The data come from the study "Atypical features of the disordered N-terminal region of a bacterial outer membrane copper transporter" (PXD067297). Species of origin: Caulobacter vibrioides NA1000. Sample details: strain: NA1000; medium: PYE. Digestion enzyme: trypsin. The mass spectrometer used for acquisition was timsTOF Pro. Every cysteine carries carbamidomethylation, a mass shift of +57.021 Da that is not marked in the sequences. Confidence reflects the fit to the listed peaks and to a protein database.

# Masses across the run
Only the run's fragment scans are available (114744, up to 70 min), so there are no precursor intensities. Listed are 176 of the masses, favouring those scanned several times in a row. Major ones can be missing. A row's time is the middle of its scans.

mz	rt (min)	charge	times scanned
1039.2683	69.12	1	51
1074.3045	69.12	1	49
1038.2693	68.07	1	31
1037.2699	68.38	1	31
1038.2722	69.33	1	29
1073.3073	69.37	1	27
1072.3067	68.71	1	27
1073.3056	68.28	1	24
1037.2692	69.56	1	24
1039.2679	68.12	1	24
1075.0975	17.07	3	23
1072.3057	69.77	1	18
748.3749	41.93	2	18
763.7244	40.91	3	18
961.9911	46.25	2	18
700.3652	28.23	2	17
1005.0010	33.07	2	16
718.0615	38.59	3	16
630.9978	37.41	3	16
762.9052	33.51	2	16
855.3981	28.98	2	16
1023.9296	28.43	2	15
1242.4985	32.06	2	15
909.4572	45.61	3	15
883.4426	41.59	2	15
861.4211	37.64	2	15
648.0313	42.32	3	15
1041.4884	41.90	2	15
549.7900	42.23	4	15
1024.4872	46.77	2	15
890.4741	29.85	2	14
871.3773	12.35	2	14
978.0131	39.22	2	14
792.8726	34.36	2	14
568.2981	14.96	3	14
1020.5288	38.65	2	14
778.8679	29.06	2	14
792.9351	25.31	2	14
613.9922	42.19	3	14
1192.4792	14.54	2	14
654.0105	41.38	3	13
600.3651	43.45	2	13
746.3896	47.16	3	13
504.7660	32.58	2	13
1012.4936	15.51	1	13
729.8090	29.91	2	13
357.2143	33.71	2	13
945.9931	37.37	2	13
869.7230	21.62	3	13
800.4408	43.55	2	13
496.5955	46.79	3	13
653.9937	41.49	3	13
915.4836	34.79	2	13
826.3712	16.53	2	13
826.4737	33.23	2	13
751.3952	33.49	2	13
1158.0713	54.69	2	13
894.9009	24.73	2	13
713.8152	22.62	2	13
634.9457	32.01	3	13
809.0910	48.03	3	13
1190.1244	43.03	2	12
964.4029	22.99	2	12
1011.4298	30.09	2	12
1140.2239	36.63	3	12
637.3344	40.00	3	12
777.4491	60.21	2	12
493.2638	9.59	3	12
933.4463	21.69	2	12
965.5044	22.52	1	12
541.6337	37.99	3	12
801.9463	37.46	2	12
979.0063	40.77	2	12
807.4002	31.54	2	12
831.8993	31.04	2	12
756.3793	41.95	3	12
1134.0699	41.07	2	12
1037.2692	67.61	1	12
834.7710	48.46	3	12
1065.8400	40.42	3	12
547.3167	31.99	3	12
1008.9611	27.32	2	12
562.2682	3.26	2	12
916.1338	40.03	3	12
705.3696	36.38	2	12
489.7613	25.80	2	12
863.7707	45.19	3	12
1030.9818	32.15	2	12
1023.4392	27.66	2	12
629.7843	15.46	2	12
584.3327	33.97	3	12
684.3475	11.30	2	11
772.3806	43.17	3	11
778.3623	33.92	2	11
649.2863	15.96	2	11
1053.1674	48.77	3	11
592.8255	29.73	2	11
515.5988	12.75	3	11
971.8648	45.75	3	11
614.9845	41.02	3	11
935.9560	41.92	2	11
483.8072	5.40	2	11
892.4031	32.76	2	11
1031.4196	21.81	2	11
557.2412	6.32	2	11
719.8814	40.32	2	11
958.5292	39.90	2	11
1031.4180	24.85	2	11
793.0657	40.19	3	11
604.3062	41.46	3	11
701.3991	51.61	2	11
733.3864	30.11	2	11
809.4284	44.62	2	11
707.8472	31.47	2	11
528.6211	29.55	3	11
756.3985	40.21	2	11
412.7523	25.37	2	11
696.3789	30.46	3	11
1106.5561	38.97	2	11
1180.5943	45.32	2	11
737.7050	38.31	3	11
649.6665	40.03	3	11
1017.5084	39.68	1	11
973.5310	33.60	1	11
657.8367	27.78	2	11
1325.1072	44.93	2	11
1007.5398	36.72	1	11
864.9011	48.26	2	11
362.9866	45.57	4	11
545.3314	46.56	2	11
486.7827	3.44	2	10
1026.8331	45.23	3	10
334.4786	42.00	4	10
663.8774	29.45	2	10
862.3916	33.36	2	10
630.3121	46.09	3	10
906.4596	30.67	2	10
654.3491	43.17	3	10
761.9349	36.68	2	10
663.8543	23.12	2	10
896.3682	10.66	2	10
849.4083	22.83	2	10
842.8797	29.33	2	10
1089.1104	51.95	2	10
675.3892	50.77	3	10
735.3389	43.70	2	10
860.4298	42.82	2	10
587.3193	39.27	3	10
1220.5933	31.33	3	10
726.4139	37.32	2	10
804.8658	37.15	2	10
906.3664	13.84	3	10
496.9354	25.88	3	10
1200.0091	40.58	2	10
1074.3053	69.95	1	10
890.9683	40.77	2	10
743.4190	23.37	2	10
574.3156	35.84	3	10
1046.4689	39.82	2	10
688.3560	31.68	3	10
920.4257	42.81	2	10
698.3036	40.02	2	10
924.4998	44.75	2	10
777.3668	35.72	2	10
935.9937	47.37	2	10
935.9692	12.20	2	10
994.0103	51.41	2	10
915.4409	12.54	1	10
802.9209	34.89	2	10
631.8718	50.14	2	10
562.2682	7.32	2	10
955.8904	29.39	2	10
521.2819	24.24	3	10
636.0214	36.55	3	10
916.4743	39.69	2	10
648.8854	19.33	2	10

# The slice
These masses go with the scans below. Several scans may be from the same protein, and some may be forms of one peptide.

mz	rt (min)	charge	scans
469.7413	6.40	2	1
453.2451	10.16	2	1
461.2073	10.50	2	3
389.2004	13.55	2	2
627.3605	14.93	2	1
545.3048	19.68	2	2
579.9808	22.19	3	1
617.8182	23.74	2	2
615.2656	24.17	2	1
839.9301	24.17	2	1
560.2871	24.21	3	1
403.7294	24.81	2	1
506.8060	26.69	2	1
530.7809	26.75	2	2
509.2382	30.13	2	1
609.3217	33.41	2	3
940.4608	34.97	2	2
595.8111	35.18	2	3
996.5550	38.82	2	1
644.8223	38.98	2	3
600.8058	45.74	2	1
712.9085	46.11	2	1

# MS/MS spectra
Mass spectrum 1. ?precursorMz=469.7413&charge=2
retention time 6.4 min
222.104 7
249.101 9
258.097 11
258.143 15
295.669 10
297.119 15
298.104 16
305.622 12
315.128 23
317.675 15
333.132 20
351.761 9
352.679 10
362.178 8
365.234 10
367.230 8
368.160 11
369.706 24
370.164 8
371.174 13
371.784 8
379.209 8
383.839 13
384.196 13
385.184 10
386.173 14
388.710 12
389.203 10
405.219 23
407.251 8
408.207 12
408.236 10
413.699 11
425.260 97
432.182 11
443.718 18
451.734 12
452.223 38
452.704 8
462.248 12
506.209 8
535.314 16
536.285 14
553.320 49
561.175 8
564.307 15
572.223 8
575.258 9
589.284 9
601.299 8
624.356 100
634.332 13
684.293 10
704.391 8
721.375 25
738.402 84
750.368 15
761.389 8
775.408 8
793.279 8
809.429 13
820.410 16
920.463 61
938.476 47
Peak assignments: 425.260 [y3 +HLR], 553.320 [y4 +Q], 624.356 [y5 +A], 738.402 [y6 +N], 369.706 [y6^2], 809.429 [y7 +A], 405.219 [y7^2], 315.128 [b3 +EAN], 386.173 [b4 +A], 407.251 [y3-18], 408.236 [y3-17], 536.285 [y4-17], 721.375 [y6-17], 297.119 [b3-18], 298.104 [b3-17], 368.160 [b4-18], 938.476 [precursor], 379.209 [QHL internal], 385.184 [ANAQ internal]
Possible peptides:
* EANAQHLR	firm
From: Nitrogen regulatory IIA protein (CCNA_03710, A0A0H3CDT8)

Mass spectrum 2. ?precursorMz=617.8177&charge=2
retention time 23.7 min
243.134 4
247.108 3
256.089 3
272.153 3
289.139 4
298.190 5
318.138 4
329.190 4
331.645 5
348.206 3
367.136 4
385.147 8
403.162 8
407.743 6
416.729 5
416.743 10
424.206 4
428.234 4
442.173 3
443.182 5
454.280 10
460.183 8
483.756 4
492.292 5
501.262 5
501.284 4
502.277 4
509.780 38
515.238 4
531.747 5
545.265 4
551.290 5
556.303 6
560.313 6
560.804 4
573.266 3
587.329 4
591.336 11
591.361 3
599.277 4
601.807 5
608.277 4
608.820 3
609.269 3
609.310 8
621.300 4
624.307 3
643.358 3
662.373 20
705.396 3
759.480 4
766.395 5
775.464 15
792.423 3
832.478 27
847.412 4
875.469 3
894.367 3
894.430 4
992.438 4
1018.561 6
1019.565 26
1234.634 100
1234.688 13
Peak assignments: 454.280 [y4], 591.336 [y5 +H], 662.373 [y6 +A], 775.464 [y7 +I], 832.478 [y8 +G], 416.743 [y8^2], 1018.561 [y9 +W], 509.780 [y9^2], 560.313 [y10^2 +T], 403.162 [b3 +DTW], 460.183 [b4 +G], 573.266 [b5 +I], 501.262 [y9-17^2], 385.147 [b3-18], 442.173 [b4-18], 608.820 [precursor-18^2], 609.310 [precursor-17^2], 1234.634 [precursor]
Possible peptides:
* DTWGIAHIHGK	firm
From: Chitooligosaccharide deacetylase (CCNA_01180, A0A0H3C7H9)

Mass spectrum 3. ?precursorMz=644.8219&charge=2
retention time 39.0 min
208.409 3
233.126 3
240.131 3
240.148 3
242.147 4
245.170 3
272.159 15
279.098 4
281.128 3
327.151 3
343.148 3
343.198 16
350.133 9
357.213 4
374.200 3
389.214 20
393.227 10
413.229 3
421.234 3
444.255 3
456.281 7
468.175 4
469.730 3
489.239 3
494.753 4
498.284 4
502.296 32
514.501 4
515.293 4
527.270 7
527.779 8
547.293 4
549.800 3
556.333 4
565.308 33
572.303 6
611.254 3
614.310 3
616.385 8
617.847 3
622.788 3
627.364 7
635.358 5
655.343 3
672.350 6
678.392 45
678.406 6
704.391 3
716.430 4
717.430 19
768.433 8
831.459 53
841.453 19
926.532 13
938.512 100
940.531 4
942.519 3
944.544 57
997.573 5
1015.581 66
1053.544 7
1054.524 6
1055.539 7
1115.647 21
Peak assignments: 393.227 [y3 +FAR], 565.308 [y5 +TA], 678.392 [y6 +L], 841.453 [y7 +Y], 421.234 [y7^2], 938.512 [y8 +P], 1053.544 [y9 +D], 527.270 [y9^2], 350.133 [b3 +AYD], 547.293 [y5-18]
Possible peptides:
* AYDPYLTAFAR picked at isotope +1	firm
From: Chitooligosaccharide deacetylase (CCNA_01180, A0A0H3C7H9)

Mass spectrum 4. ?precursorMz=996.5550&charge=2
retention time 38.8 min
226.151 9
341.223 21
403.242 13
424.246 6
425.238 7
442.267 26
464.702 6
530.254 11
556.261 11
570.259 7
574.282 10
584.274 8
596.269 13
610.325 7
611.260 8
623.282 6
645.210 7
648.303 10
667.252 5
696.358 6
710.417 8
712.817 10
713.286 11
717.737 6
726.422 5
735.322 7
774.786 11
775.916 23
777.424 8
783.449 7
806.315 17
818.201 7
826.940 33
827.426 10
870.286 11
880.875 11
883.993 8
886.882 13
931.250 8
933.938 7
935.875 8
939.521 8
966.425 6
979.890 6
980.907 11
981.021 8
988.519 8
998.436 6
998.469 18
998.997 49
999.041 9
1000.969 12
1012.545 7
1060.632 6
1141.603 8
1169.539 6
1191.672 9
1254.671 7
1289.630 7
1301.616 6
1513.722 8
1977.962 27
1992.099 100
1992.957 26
Peak assignments: 726.422 [y6], 783.449 [y7 +G], 1012.545 [y9 +TQ], 1141.603 [y10 +E], 1254.671 [y11 +I], 775.916 [y15^2], 939.521 [y18^2 +LIT], 341.223 [b3 +NLI], 442.267 [b4 +T], 425.238 [b4-17]
Possible peptides:
* NLITPAGAIETQGPQVQVR	good
From: Cation/multidrug efflux pump acrB4 (acrB4, A0A0H3C9A9)

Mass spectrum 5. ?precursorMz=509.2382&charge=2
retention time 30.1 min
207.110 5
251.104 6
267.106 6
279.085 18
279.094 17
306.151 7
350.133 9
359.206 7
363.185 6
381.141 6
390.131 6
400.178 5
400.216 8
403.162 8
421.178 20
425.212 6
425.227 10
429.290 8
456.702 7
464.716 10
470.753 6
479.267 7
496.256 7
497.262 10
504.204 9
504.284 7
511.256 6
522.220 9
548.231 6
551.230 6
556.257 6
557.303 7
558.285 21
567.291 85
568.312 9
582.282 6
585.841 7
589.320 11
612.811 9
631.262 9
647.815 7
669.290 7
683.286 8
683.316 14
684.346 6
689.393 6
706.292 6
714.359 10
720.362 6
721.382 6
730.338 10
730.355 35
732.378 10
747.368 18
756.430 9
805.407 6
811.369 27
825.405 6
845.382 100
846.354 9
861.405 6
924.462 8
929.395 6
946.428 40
Peak assignments: 496.256 [y4], 567.291 [y5 +A], 730.355 [y6 +Y], 845.382 [y7 +D], 946.428 [y8 +T], 522.220 [b5], 929.395 [y8-17], 464.716 [y8-18^2], 504.204 [b5-18], 350.133 [DYA internal]
Possible peptides:
* ATDYAAFMK	firm
From: Chitooligosaccharide deacetylase (CCNA_01180, A0A0H3C7H9)

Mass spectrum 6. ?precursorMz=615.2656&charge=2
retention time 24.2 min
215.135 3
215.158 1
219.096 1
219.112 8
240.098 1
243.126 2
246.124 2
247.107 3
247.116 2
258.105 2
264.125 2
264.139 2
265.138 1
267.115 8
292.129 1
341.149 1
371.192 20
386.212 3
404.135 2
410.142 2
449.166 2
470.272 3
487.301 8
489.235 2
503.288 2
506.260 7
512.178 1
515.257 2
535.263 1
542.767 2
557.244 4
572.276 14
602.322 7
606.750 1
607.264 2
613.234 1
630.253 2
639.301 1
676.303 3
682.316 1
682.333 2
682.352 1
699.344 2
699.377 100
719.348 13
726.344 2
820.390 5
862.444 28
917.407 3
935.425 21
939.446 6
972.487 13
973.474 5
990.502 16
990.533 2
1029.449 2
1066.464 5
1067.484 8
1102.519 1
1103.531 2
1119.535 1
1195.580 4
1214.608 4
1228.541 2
Peak assignments: 386.212 [y3 +NPR], 515.257 [y4 +E], 572.276 [y5 +G], 719.348 [y6 +F], 820.390 [y7 +T], 935.425 [y8 +D], 1066.464 [y9 +M], 410.142 [b3 +YMD], 917.407 [y8-18], 267.115 [a2], 606.750 [precursor-17^2]
Possible peptides:
* YMDTFGENPR	firm
From: Chitooligosaccharide deacetylase (CCNA_01180, A0A0H3C7H9)

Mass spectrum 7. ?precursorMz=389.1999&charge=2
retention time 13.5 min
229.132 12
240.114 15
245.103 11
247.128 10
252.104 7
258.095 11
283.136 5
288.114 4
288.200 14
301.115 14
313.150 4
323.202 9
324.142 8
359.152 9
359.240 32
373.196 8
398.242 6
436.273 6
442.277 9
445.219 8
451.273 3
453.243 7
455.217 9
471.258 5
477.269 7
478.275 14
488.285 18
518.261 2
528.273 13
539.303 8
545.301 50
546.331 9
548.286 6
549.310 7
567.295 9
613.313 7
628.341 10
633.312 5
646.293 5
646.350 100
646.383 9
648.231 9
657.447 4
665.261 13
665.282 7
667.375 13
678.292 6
Peak assignments: 288.200 [y2 +LR], 359.240 [y3 +A], 488.285 [y4 +E], 545.301 [y5 +G], 646.350 [y6 +T], 471.258 [y4-17], 528.273 [y5-17], 628.341 [y6-18], 359.152 [TGEA internal]
Possible peptides:
* MTGEALR	firm
From: Acetyltransferase (CCNA_00407, A0A0H3C5T4)

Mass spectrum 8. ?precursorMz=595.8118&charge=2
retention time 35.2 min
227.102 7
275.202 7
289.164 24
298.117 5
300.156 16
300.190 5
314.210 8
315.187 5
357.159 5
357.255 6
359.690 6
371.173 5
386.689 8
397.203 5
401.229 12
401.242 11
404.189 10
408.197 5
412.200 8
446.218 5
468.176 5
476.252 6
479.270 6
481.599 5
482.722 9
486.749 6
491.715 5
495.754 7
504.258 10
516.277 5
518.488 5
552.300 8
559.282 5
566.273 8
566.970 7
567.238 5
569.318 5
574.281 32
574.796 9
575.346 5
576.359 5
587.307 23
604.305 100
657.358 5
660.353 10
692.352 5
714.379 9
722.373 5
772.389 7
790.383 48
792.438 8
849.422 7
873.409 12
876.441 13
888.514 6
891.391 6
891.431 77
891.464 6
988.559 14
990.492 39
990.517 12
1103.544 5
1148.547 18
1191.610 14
Peak assignments: 289.164 [y2 +NR], 404.189 [y3 +D], 604.305 [y5 +TV], 790.383 [y6 +W], 891.431 [y7 +T], 446.218 [y7^2], 990.492 [y8 +V], 495.754 [y8^2], 552.300 [y9^2 +L], 300.190 [b3 +SLV], 401.242 [b4 +T], 587.307 [b5 +W], 772.389 [y6-18], 386.689 [y6-18^2], 873.409 [y7-18], 486.749 [y8-18^2], 569.318 [b5-18], 314.210 [LVT internal]
Possible peptides:
* SLVTWTVDNR	firm
From: Cation/multidrug efflux pump acrB4 (acrB4, A0A0H3C9A9)

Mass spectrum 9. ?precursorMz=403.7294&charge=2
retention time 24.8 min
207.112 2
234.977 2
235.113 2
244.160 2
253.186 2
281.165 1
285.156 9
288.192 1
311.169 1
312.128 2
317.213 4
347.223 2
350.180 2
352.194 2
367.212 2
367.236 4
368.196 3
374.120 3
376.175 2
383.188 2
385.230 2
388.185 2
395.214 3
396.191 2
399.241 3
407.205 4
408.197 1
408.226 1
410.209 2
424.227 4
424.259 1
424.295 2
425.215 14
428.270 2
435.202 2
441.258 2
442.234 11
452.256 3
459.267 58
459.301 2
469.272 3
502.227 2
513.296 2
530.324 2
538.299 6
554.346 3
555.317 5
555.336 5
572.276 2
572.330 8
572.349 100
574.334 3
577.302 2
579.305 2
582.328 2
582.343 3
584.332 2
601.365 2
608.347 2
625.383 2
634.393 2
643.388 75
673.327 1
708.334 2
Peak assignments: 459.267 [y4], 572.349 [y5 +I], 643.388 [y6 +A], 441.258 [y4-18], 442.234 [y4-17], 555.317 [y5-17], 502.227 [b5-17], 207.112 [a2], 395.214 [precursor-17^2], 285.156 [IGN internal]
Possible peptides:
* YAIGNLR	good
From: Chitooligosaccharide deacetylase (CCNA_01180, A0A0H3C7H9)

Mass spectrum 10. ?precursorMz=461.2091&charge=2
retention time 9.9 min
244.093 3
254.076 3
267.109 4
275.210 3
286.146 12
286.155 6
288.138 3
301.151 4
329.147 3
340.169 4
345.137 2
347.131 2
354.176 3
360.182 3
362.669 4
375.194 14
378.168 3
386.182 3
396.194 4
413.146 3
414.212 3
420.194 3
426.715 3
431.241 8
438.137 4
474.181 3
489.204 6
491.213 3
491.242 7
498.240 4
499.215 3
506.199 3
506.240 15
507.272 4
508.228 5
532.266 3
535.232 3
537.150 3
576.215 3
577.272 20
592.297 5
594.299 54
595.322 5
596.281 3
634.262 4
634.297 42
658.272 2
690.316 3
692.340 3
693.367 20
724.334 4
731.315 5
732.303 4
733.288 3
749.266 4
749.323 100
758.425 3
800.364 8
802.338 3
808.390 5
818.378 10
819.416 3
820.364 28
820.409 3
Peak assignments: 375.194 [y3 +AER], 506.240 [y4 +M], 577.272 [y5 +A], 634.297 [y6 +G], 749.323 [y7 +D], 820.364 [y8 +A], 345.137 [b4], 286.155 [y2-18], 489.204 [y4-17], 731.315 [y7-18], 732.303 [y7-17], 802.338 [y8-18], 244.093 [ADG internal]
Possible peptides:
* TADGAMAER	firm
From: Chitooligosaccharide deacetylase (CCNA_01180, A0A0H3C7H9)

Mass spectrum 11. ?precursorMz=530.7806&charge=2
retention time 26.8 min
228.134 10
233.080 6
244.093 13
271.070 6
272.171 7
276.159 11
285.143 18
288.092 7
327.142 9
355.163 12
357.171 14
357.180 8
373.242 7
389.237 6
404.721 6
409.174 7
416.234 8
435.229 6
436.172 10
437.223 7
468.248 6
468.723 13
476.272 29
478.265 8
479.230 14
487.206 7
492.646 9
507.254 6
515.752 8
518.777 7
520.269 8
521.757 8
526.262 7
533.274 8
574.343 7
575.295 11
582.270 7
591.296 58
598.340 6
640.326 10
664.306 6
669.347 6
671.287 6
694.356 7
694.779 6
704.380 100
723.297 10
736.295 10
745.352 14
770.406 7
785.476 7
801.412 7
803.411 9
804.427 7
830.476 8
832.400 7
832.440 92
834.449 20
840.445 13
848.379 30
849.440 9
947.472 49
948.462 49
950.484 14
Peak assignments: 276.159 [y2 +EK], 389.237 [y3 +L], 476.272 [y4 +S], 591.296 [y5 +D], 704.380 [y6 +I], 832.440 [y8 +GA], 947.472 [y9 +D], 357.180 [b4], 244.093 [DGA internal]
Possible peptides:
* LDGAIDSLEK	firm
From: Cation/multidrug efflux pump acrB4 (acrB4, A0A0H3C9A9)

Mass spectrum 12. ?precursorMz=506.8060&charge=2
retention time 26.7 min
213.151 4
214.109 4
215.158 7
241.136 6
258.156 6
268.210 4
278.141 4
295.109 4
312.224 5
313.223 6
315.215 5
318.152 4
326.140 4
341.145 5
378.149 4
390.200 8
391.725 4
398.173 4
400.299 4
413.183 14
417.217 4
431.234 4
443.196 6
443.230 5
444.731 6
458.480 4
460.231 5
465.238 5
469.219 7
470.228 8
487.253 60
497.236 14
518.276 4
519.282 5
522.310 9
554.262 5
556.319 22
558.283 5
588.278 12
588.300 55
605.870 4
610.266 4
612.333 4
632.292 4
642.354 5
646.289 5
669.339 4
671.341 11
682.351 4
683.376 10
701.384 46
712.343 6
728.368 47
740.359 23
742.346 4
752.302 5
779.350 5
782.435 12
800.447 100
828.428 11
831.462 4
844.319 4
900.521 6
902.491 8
Peak assignments: 390.200 [y3 +NEK], 487.253 [y4 +P], 588.300 [y5 +T], 701.384 [y6 +L], 800.447 [y7 +V], 312.224 [b3 +IVV], 470.228 [y4-17], 683.376 [y6-18], 782.435 [y7-18], 391.725 [y7-18^2], 341.145 [PNE internal]
Possible peptides:
* IVVLTPNEK	firm
From: Cation/multidrug efflux pump acrB4 (acrB4, A0A0H3C9A9)

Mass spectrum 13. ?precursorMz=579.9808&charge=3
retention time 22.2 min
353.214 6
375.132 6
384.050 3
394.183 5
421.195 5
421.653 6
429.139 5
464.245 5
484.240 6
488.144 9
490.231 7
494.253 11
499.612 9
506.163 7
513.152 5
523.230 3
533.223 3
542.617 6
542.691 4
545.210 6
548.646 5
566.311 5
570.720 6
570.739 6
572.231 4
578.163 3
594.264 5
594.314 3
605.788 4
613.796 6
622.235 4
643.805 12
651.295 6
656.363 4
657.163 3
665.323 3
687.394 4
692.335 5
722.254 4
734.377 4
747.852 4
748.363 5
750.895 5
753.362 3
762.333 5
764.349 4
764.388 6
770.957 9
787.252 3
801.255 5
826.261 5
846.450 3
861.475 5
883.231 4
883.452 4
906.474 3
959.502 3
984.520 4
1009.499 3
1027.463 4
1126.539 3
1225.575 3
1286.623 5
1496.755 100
Peak assignments: 764.388 [y6], 906.474 [y8 +AA], 1286.623 [y12], 643.805 [y12^2], 1496.755 [y14 +PI]
Possible peptides:
* IKPIEGGHAAIYDTPR	good
From: Cation/multidrug efflux pump acrB4 (acrB4, A0A0H3C9A9)

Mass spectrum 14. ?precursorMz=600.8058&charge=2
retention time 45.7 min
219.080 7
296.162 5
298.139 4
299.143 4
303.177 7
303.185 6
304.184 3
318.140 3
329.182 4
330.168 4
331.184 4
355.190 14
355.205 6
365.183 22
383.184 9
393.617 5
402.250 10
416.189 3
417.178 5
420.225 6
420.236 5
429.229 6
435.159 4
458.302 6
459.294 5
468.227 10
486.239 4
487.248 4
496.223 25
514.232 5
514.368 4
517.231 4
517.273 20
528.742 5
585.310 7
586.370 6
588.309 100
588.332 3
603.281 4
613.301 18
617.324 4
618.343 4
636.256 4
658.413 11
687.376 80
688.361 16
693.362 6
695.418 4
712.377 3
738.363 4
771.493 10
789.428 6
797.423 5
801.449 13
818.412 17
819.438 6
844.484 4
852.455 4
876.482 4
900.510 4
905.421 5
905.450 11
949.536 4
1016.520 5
Peak assignments: 303.177 [y3 +AGR], 402.250 [y4 +V], 517.273 [y5 +D], 588.309 [y6 +A], 687.376 [y7 +V], 818.412 [y8 +M], 905.450 [y9 +S], 296.162 [b3 +(pyro)-QAL], 514.232 [b5 +SM], 613.301 [b6 +V], 365.183 [b4-18], 496.223 [b5-18], 486.239 [a5], 219.080 [SM internal], 417.178 [MVAD internal]
Possible peptides:
* (pyro)-QALSMVADVAGR	firm
From: Nitrogen regulatory IIA protein (CCNA_03710, A0A0H3CDT8)

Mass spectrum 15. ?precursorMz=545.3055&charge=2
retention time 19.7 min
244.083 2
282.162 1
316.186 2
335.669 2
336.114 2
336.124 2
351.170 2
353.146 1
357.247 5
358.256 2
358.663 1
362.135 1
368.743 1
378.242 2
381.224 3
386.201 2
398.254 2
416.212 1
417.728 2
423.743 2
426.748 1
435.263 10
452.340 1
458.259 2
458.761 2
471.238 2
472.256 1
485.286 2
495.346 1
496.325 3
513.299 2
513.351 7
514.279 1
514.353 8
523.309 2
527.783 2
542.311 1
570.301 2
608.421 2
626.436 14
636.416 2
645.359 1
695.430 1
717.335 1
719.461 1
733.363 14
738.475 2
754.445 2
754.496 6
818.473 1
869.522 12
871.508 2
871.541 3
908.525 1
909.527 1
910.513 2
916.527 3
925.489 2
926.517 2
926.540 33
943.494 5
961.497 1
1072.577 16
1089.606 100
Peak assignments: 357.247 [y3 +PLK], 513.351 [y4 +R], 626.436 [y5 +L], 754.496 [y6 +Q], 869.522 [y7 +D], 435.263 [y7^2], 926.540 [y8 +G], 336.124 [b3 +YGD], 733.363 [b6 +QLR], 943.494 [b8 +PL], 472.256 [b8^2], 496.325 [y4-17], 426.748 [y7-17^2], 908.525 [y8-18], 909.527 [y8-17], 925.489 [b8-18], 1089.606 [precursor], 398.254 [QLR internal]
Possible peptides:
* YGDQLRPLK	firm
From: Chitooligosaccharide deacetylase (CCNA_01180, A0A0H3C7H9)

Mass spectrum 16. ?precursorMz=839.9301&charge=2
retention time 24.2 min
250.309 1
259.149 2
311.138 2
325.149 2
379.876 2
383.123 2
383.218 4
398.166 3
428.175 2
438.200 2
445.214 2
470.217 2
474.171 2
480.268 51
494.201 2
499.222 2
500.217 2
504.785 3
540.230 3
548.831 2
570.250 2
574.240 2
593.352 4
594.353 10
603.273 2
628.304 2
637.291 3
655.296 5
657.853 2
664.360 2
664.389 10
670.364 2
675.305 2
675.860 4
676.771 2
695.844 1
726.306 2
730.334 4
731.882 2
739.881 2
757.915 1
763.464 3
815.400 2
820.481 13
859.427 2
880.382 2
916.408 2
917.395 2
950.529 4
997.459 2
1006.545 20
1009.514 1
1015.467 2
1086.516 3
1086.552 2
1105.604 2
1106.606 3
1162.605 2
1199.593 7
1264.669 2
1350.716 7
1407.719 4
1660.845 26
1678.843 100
Peak assignments: 383.218 [y3 +HAR], 480.268 [y4 +P], 593.352 [y5 +I], 664.389 [y6 +A], 763.464 [y7 +V], 820.481 [y8 +G], 1006.545 [y10 +GE], 1105.604 [y11 +V], 1350.716 [y14 +STG], 675.860 [y14^2], 1407.719 [y15 +G], 739.881 [y16^2 +A], 574.240 [b7], 730.334 [b9 +VG], 916.408 [b11 +EG], 1015.467 [b12 +V], 1086.516 [b13 +A], 1199.593 [b14 +I], 695.844 [y15-17^2], 311.138 [b4-18], 398.166 [b5-18], 499.222 [b6-18], 655.296 [b8-18], 997.459 [b12-18], 1678.843 [precursor], 1106.606 [y11 M+1]
Possible peptides:
* EAAGSTGVGEGVAIPHAR	firm
From: Nitrogen regulatory IIA protein (CCNA_03710, A0A0H3CDT8)

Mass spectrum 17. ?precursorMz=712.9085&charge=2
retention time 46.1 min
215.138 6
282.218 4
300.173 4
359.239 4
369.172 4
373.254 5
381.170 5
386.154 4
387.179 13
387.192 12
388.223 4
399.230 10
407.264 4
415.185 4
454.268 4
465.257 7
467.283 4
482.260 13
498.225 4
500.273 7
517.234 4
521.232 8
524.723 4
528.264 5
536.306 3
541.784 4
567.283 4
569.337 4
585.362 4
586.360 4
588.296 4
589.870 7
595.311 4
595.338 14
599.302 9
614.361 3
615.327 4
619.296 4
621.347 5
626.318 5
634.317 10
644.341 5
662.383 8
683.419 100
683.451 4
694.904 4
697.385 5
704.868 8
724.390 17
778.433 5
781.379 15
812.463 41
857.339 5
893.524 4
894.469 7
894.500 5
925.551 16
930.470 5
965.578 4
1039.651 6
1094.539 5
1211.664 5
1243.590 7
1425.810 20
Peak assignments: 359.239 [y3 +ALR], 586.360 [y6 +GAV], 683.419 [y7 +P], 812.463 [y8 +E], 925.551 [y9 +L], 662.383 [y13^2], 215.138 [b2 +TI], 387.192 [b4 +GD], 500.273 [b5 +L], 569.337 [y6-17], 454.268 [y9-18^2], 369.172 [b4-18], 482.260 [b5-18], 595.338 [b6-18], 724.390 [b7-18]
Possible peptides:
* TIGDLLEPGAVALR	firm
From: Nitrogen regulatory IIA protein (CCNA_03710, A0A0H3CDT8)

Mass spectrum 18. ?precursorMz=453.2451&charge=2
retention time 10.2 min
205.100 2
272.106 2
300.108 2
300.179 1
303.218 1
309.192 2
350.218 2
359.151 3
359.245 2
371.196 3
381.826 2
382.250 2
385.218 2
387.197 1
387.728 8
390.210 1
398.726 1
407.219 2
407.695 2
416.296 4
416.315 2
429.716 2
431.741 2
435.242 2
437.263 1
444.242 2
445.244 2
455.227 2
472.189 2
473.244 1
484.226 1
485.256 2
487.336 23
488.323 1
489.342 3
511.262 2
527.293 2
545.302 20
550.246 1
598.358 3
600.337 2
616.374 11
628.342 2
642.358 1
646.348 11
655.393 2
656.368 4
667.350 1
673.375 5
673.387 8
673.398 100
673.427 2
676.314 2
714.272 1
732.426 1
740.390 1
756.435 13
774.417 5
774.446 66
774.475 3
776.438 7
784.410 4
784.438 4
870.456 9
Compared with scan 7, this peptide measures about 128.09 Da heavier. Moved by the same mass: that scan's y2 to 416.296 (y3 here), y3 to 487.336 (y4 here), y4 to 616.374 (y5 here), y5 to 673.398 (y6 here), y6 to 774.446 (y7 here).
Peak assignments: 303.218 [y2 +RK], 416.296 [y3 +L], 487.336 [y4 +A], 616.374 [y5 +E], 673.398 [y6 +G], 774.446 [y7 +T], 387.728 [y7^2], 598.358 [y5-18], 300.179 [y5-17^2], 655.393 [y6-18], 656.368 [y6-17], 756.435 [y7-18], 272.106 [b3-18], 472.189 [b5-18], 371.196 [b7-18^2], 205.100 [a2], 444.242 [precursor-18^2]
Possible peptides:
* MTGEALRK	firm
From: Acetyltransferase (CCNA_00407, A0A0H3C5T4)

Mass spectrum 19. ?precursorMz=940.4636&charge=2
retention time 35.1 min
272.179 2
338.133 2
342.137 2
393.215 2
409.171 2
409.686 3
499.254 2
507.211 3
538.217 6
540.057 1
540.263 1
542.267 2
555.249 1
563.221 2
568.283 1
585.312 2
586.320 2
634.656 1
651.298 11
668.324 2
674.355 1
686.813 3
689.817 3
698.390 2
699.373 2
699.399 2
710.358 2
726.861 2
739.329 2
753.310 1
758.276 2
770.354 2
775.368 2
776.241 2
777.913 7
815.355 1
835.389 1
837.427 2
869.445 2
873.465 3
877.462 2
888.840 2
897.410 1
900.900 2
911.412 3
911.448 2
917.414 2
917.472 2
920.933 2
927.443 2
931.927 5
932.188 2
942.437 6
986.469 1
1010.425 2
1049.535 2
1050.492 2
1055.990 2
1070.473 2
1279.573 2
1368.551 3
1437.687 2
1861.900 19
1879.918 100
Peak assignments: 585.312 [y6], 698.390 [y7 +I], 1049.535 [y10 +TSY], 555.249 [b5], 668.324 [b6 +I], 568.283 [y6-17], 1437.687 [y13-17], 338.133 [b3-17], 409.171 [b4-17], 538.217 [b5-17], 651.298 [b6-17], 1879.918 [precursor]
Possible peptides:
* QPEAEIYTSYIGQGAPR	good
From: Cation/multidrug efflux pump acrB4 (acrB4, A0A0H3C9A9)

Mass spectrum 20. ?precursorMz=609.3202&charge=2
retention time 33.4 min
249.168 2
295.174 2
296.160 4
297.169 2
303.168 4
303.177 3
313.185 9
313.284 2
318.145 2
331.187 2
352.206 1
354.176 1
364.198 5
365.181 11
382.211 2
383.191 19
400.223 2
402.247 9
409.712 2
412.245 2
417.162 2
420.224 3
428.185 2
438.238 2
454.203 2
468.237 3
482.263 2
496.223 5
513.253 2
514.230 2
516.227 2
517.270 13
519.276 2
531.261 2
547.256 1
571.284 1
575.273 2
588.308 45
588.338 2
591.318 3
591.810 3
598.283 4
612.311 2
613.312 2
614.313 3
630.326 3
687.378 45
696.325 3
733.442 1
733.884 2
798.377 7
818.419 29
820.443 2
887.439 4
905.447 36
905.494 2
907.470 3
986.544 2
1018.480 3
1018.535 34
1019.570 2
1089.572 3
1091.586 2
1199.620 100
Against scan 14, this peptide measures about 17.03 Da heavier. The peaks in common include scan 14's y3, y4, y5, y6, y7, y8 and y9. Shifted by that mass: that scan's b3 to 313.185, b5 to 531.261, b6 to 630.326.
Peak assignments: 303.177 [y3 +AGR], 402.247 [y4 +V], 517.270 [y5 +D], 588.308 [y6 +A], 687.378 [y7 +V], 818.419 [y8 +M], 409.712 [y8^2], 905.447 [y9 +S], 1018.535 [y10 +L], 1089.572 [y11 +A], 313.185 [b3 +QAL], 400.223 [b4 +S], 531.261 [b5 +M], 630.326 [b6 +V], 571.284 [y6-17], 887.439 [y9-18], 295.174 [b3-18], 296.160 [b3-17], 382.211 [b4-18], 383.191 [b4-17], 513.253 [b5-18], 514.230 [b5-17], 612.311 [b6-18], 798.377 [b8-18]
Possible peptides:
* QALSMVADVAGR	firm
From: Nitrogen regulatory IIA protein (CCNA_03710, A0A0H3CDT8)

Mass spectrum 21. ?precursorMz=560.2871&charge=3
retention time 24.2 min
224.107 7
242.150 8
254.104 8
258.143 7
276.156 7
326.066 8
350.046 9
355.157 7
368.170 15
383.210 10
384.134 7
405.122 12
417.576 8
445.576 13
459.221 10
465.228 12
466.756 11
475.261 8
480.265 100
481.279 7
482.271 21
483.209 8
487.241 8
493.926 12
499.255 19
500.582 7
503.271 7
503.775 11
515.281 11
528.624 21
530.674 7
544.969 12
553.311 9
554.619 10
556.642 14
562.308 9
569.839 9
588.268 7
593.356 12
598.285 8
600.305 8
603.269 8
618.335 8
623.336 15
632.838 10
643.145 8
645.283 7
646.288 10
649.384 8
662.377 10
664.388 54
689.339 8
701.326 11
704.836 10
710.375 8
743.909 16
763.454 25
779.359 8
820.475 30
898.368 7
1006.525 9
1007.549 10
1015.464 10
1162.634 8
The same neutral mass as scan 16, in a different charge state and at about the same time. Shared peaks include that scan's b12, y3, y4, y5, y6, y7, y8 and y10.
Peak assignments: 383.210 [y3 +HAR], 480.265 [y4 +P], 593.356 [y5 +I], 664.388 [y6 +A], 763.454 [y7 +V], 820.475 [y8 +G], 475.261 [y9^2 +E], 1006.525 [y10 +G], 503.775 [y10^2], 553.311 [y11^2 +V], 1162.634 [y12 +G], 1015.464 [b12], 466.756 [y9-17^2], 623.336 [y13-18^2], 554.619 [precursor-17^3], 258.143 [TGV internal]
Possible peptides:
* EAAGSTGVGEGVAIPHAR	firm
From: Nitrogen regulatory IIA protein (CCNA_03710, A0A0H3CDT8)

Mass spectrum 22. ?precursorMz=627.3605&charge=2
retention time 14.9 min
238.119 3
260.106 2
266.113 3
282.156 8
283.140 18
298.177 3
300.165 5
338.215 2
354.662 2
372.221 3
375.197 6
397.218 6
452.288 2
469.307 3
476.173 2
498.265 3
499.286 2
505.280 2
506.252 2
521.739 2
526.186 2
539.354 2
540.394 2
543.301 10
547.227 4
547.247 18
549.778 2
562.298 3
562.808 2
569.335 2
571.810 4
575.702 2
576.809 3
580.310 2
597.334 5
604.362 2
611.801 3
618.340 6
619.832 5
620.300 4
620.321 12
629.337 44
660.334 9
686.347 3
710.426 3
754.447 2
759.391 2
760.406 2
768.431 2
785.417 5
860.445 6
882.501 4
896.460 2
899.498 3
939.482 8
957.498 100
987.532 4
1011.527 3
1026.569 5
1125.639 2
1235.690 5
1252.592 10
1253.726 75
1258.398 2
Peak assignments: 372.221 [y3 +PQK], 629.337 [y5 +EQ], 686.347 [y6 +G], 785.417 [y7 +V], 1026.569 [y9 +QI], 1125.639 [y10 +V], 469.307 [b4], 754.447 [b7 +VGE], 882.501 [b8 +Q], 338.215 [b3-18], 452.288 [b4-17], 1253.726 [precursor]
Possible peptides:
* KVQIVGEQPQK	firm
From: Cation/multidrug efflux pump acrB4 (acrB4, A0A0H3C9A9)

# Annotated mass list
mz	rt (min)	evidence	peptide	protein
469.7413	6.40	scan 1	EANAQHLR	Nitrogen regulatory IIA protein (A0A0H3CDT8)
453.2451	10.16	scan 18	MTGEALRK	Acetyltransferase (A0A0H3C5T4)
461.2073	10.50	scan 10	TADGAMAER	Chitooligosaccharide deacetylase (A0A0H3C7H9)
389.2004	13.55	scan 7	MTGEALR	Acetyltransferase (A0A0H3C5T4)
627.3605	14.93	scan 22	KVQIVGEQPQK	acrB4
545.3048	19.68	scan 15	YGDQLRPLK	Chitooligosaccharide deacetylase (A0A0H3C7H9)
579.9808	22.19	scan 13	IKPIEGGHAAIYDTPR	acrB4
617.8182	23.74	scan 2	DTWGIAHIHGK	Chitooligosaccharide deacetylase (A0A0H3C7H9)
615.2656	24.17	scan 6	YMDTFGENPR	Chitooligosaccharide deacetylase (A0A0H3C7H9)
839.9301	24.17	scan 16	EAAGSTGVGEGVAIPHAR	Nitrogen regulatory IIA protein (A0A0H3CDT8)
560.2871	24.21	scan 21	EAAGSTGVGEGVAIPHAR	Nitrogen regulatory IIA protein (A0A0H3CDT8)
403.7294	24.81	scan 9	YAIGNLR	Chitooligosaccharide deacetylase (A0A0H3C7H9)
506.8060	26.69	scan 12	IVVLTPNEK	acrB4
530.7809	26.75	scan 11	LDGAIDSLEK	acrB4
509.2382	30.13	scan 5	ATDYAAFMK	Chitooligosaccharide deacetylase (A0A0H3C7H9)
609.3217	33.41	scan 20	QALSMVADVAGR	Nitrogen regulatory IIA protein (A0A0H3CDT8)
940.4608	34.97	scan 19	QPEAEIYTSYIGQGAPR	acrB4
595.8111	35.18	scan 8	SLVTWTVDNR	acrB4
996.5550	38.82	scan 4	NLITPAGAIETQGPQVQVR	acrB4
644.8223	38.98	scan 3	AYDPYLTAFAR picked at isotope +1	Chitooligosaccharide deacetylase (A0A0H3C7H9)
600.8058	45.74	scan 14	(pyro)-QALSMVADVAGR	Nitrogen regulatory IIA protein (A0A0H3CDT8)
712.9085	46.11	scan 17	TIGDLLEPGAVALR	Nitrogen regulatory IIA protein (A0A0H3CDT8)

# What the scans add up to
- Scans 1, 14, 16, 17, 20 and 21: 4 peptides of Nitrogen regulatory IIA protein (CCNA_03710, A0A0H3CDT8). These scans cover residues 28-41, 49-60, 77-94 and 133-140 of its 180 residues.
- Scans 2, 3, 5, 6, 9, 10 and 15: 7 peptides of Chitooligosaccharide deacetylase (CCNA_01180, A0A0H3C7H9). These scans cover residues 41-51, 288-296, 306-314, 356-364, 459-468, 491-501 and 698-704 of its 725 residues.
- Scans 4, 8, 11, 12, 13, 19 and 22: 7 peptides of Cation/multidrug efflux pump acrB4 (acrB4, A0A0H3C9A9). These scans cover residues 176-186, 214-242, 494-509, 515-524, 587-603 and 620-628 of its 1032 residues.
- Scans 7 and 18: 2 peptides of Acetyltransferase (CCNA_00407, A0A0H3C5T4). These scans cover residues 148-155 of its 159 residues.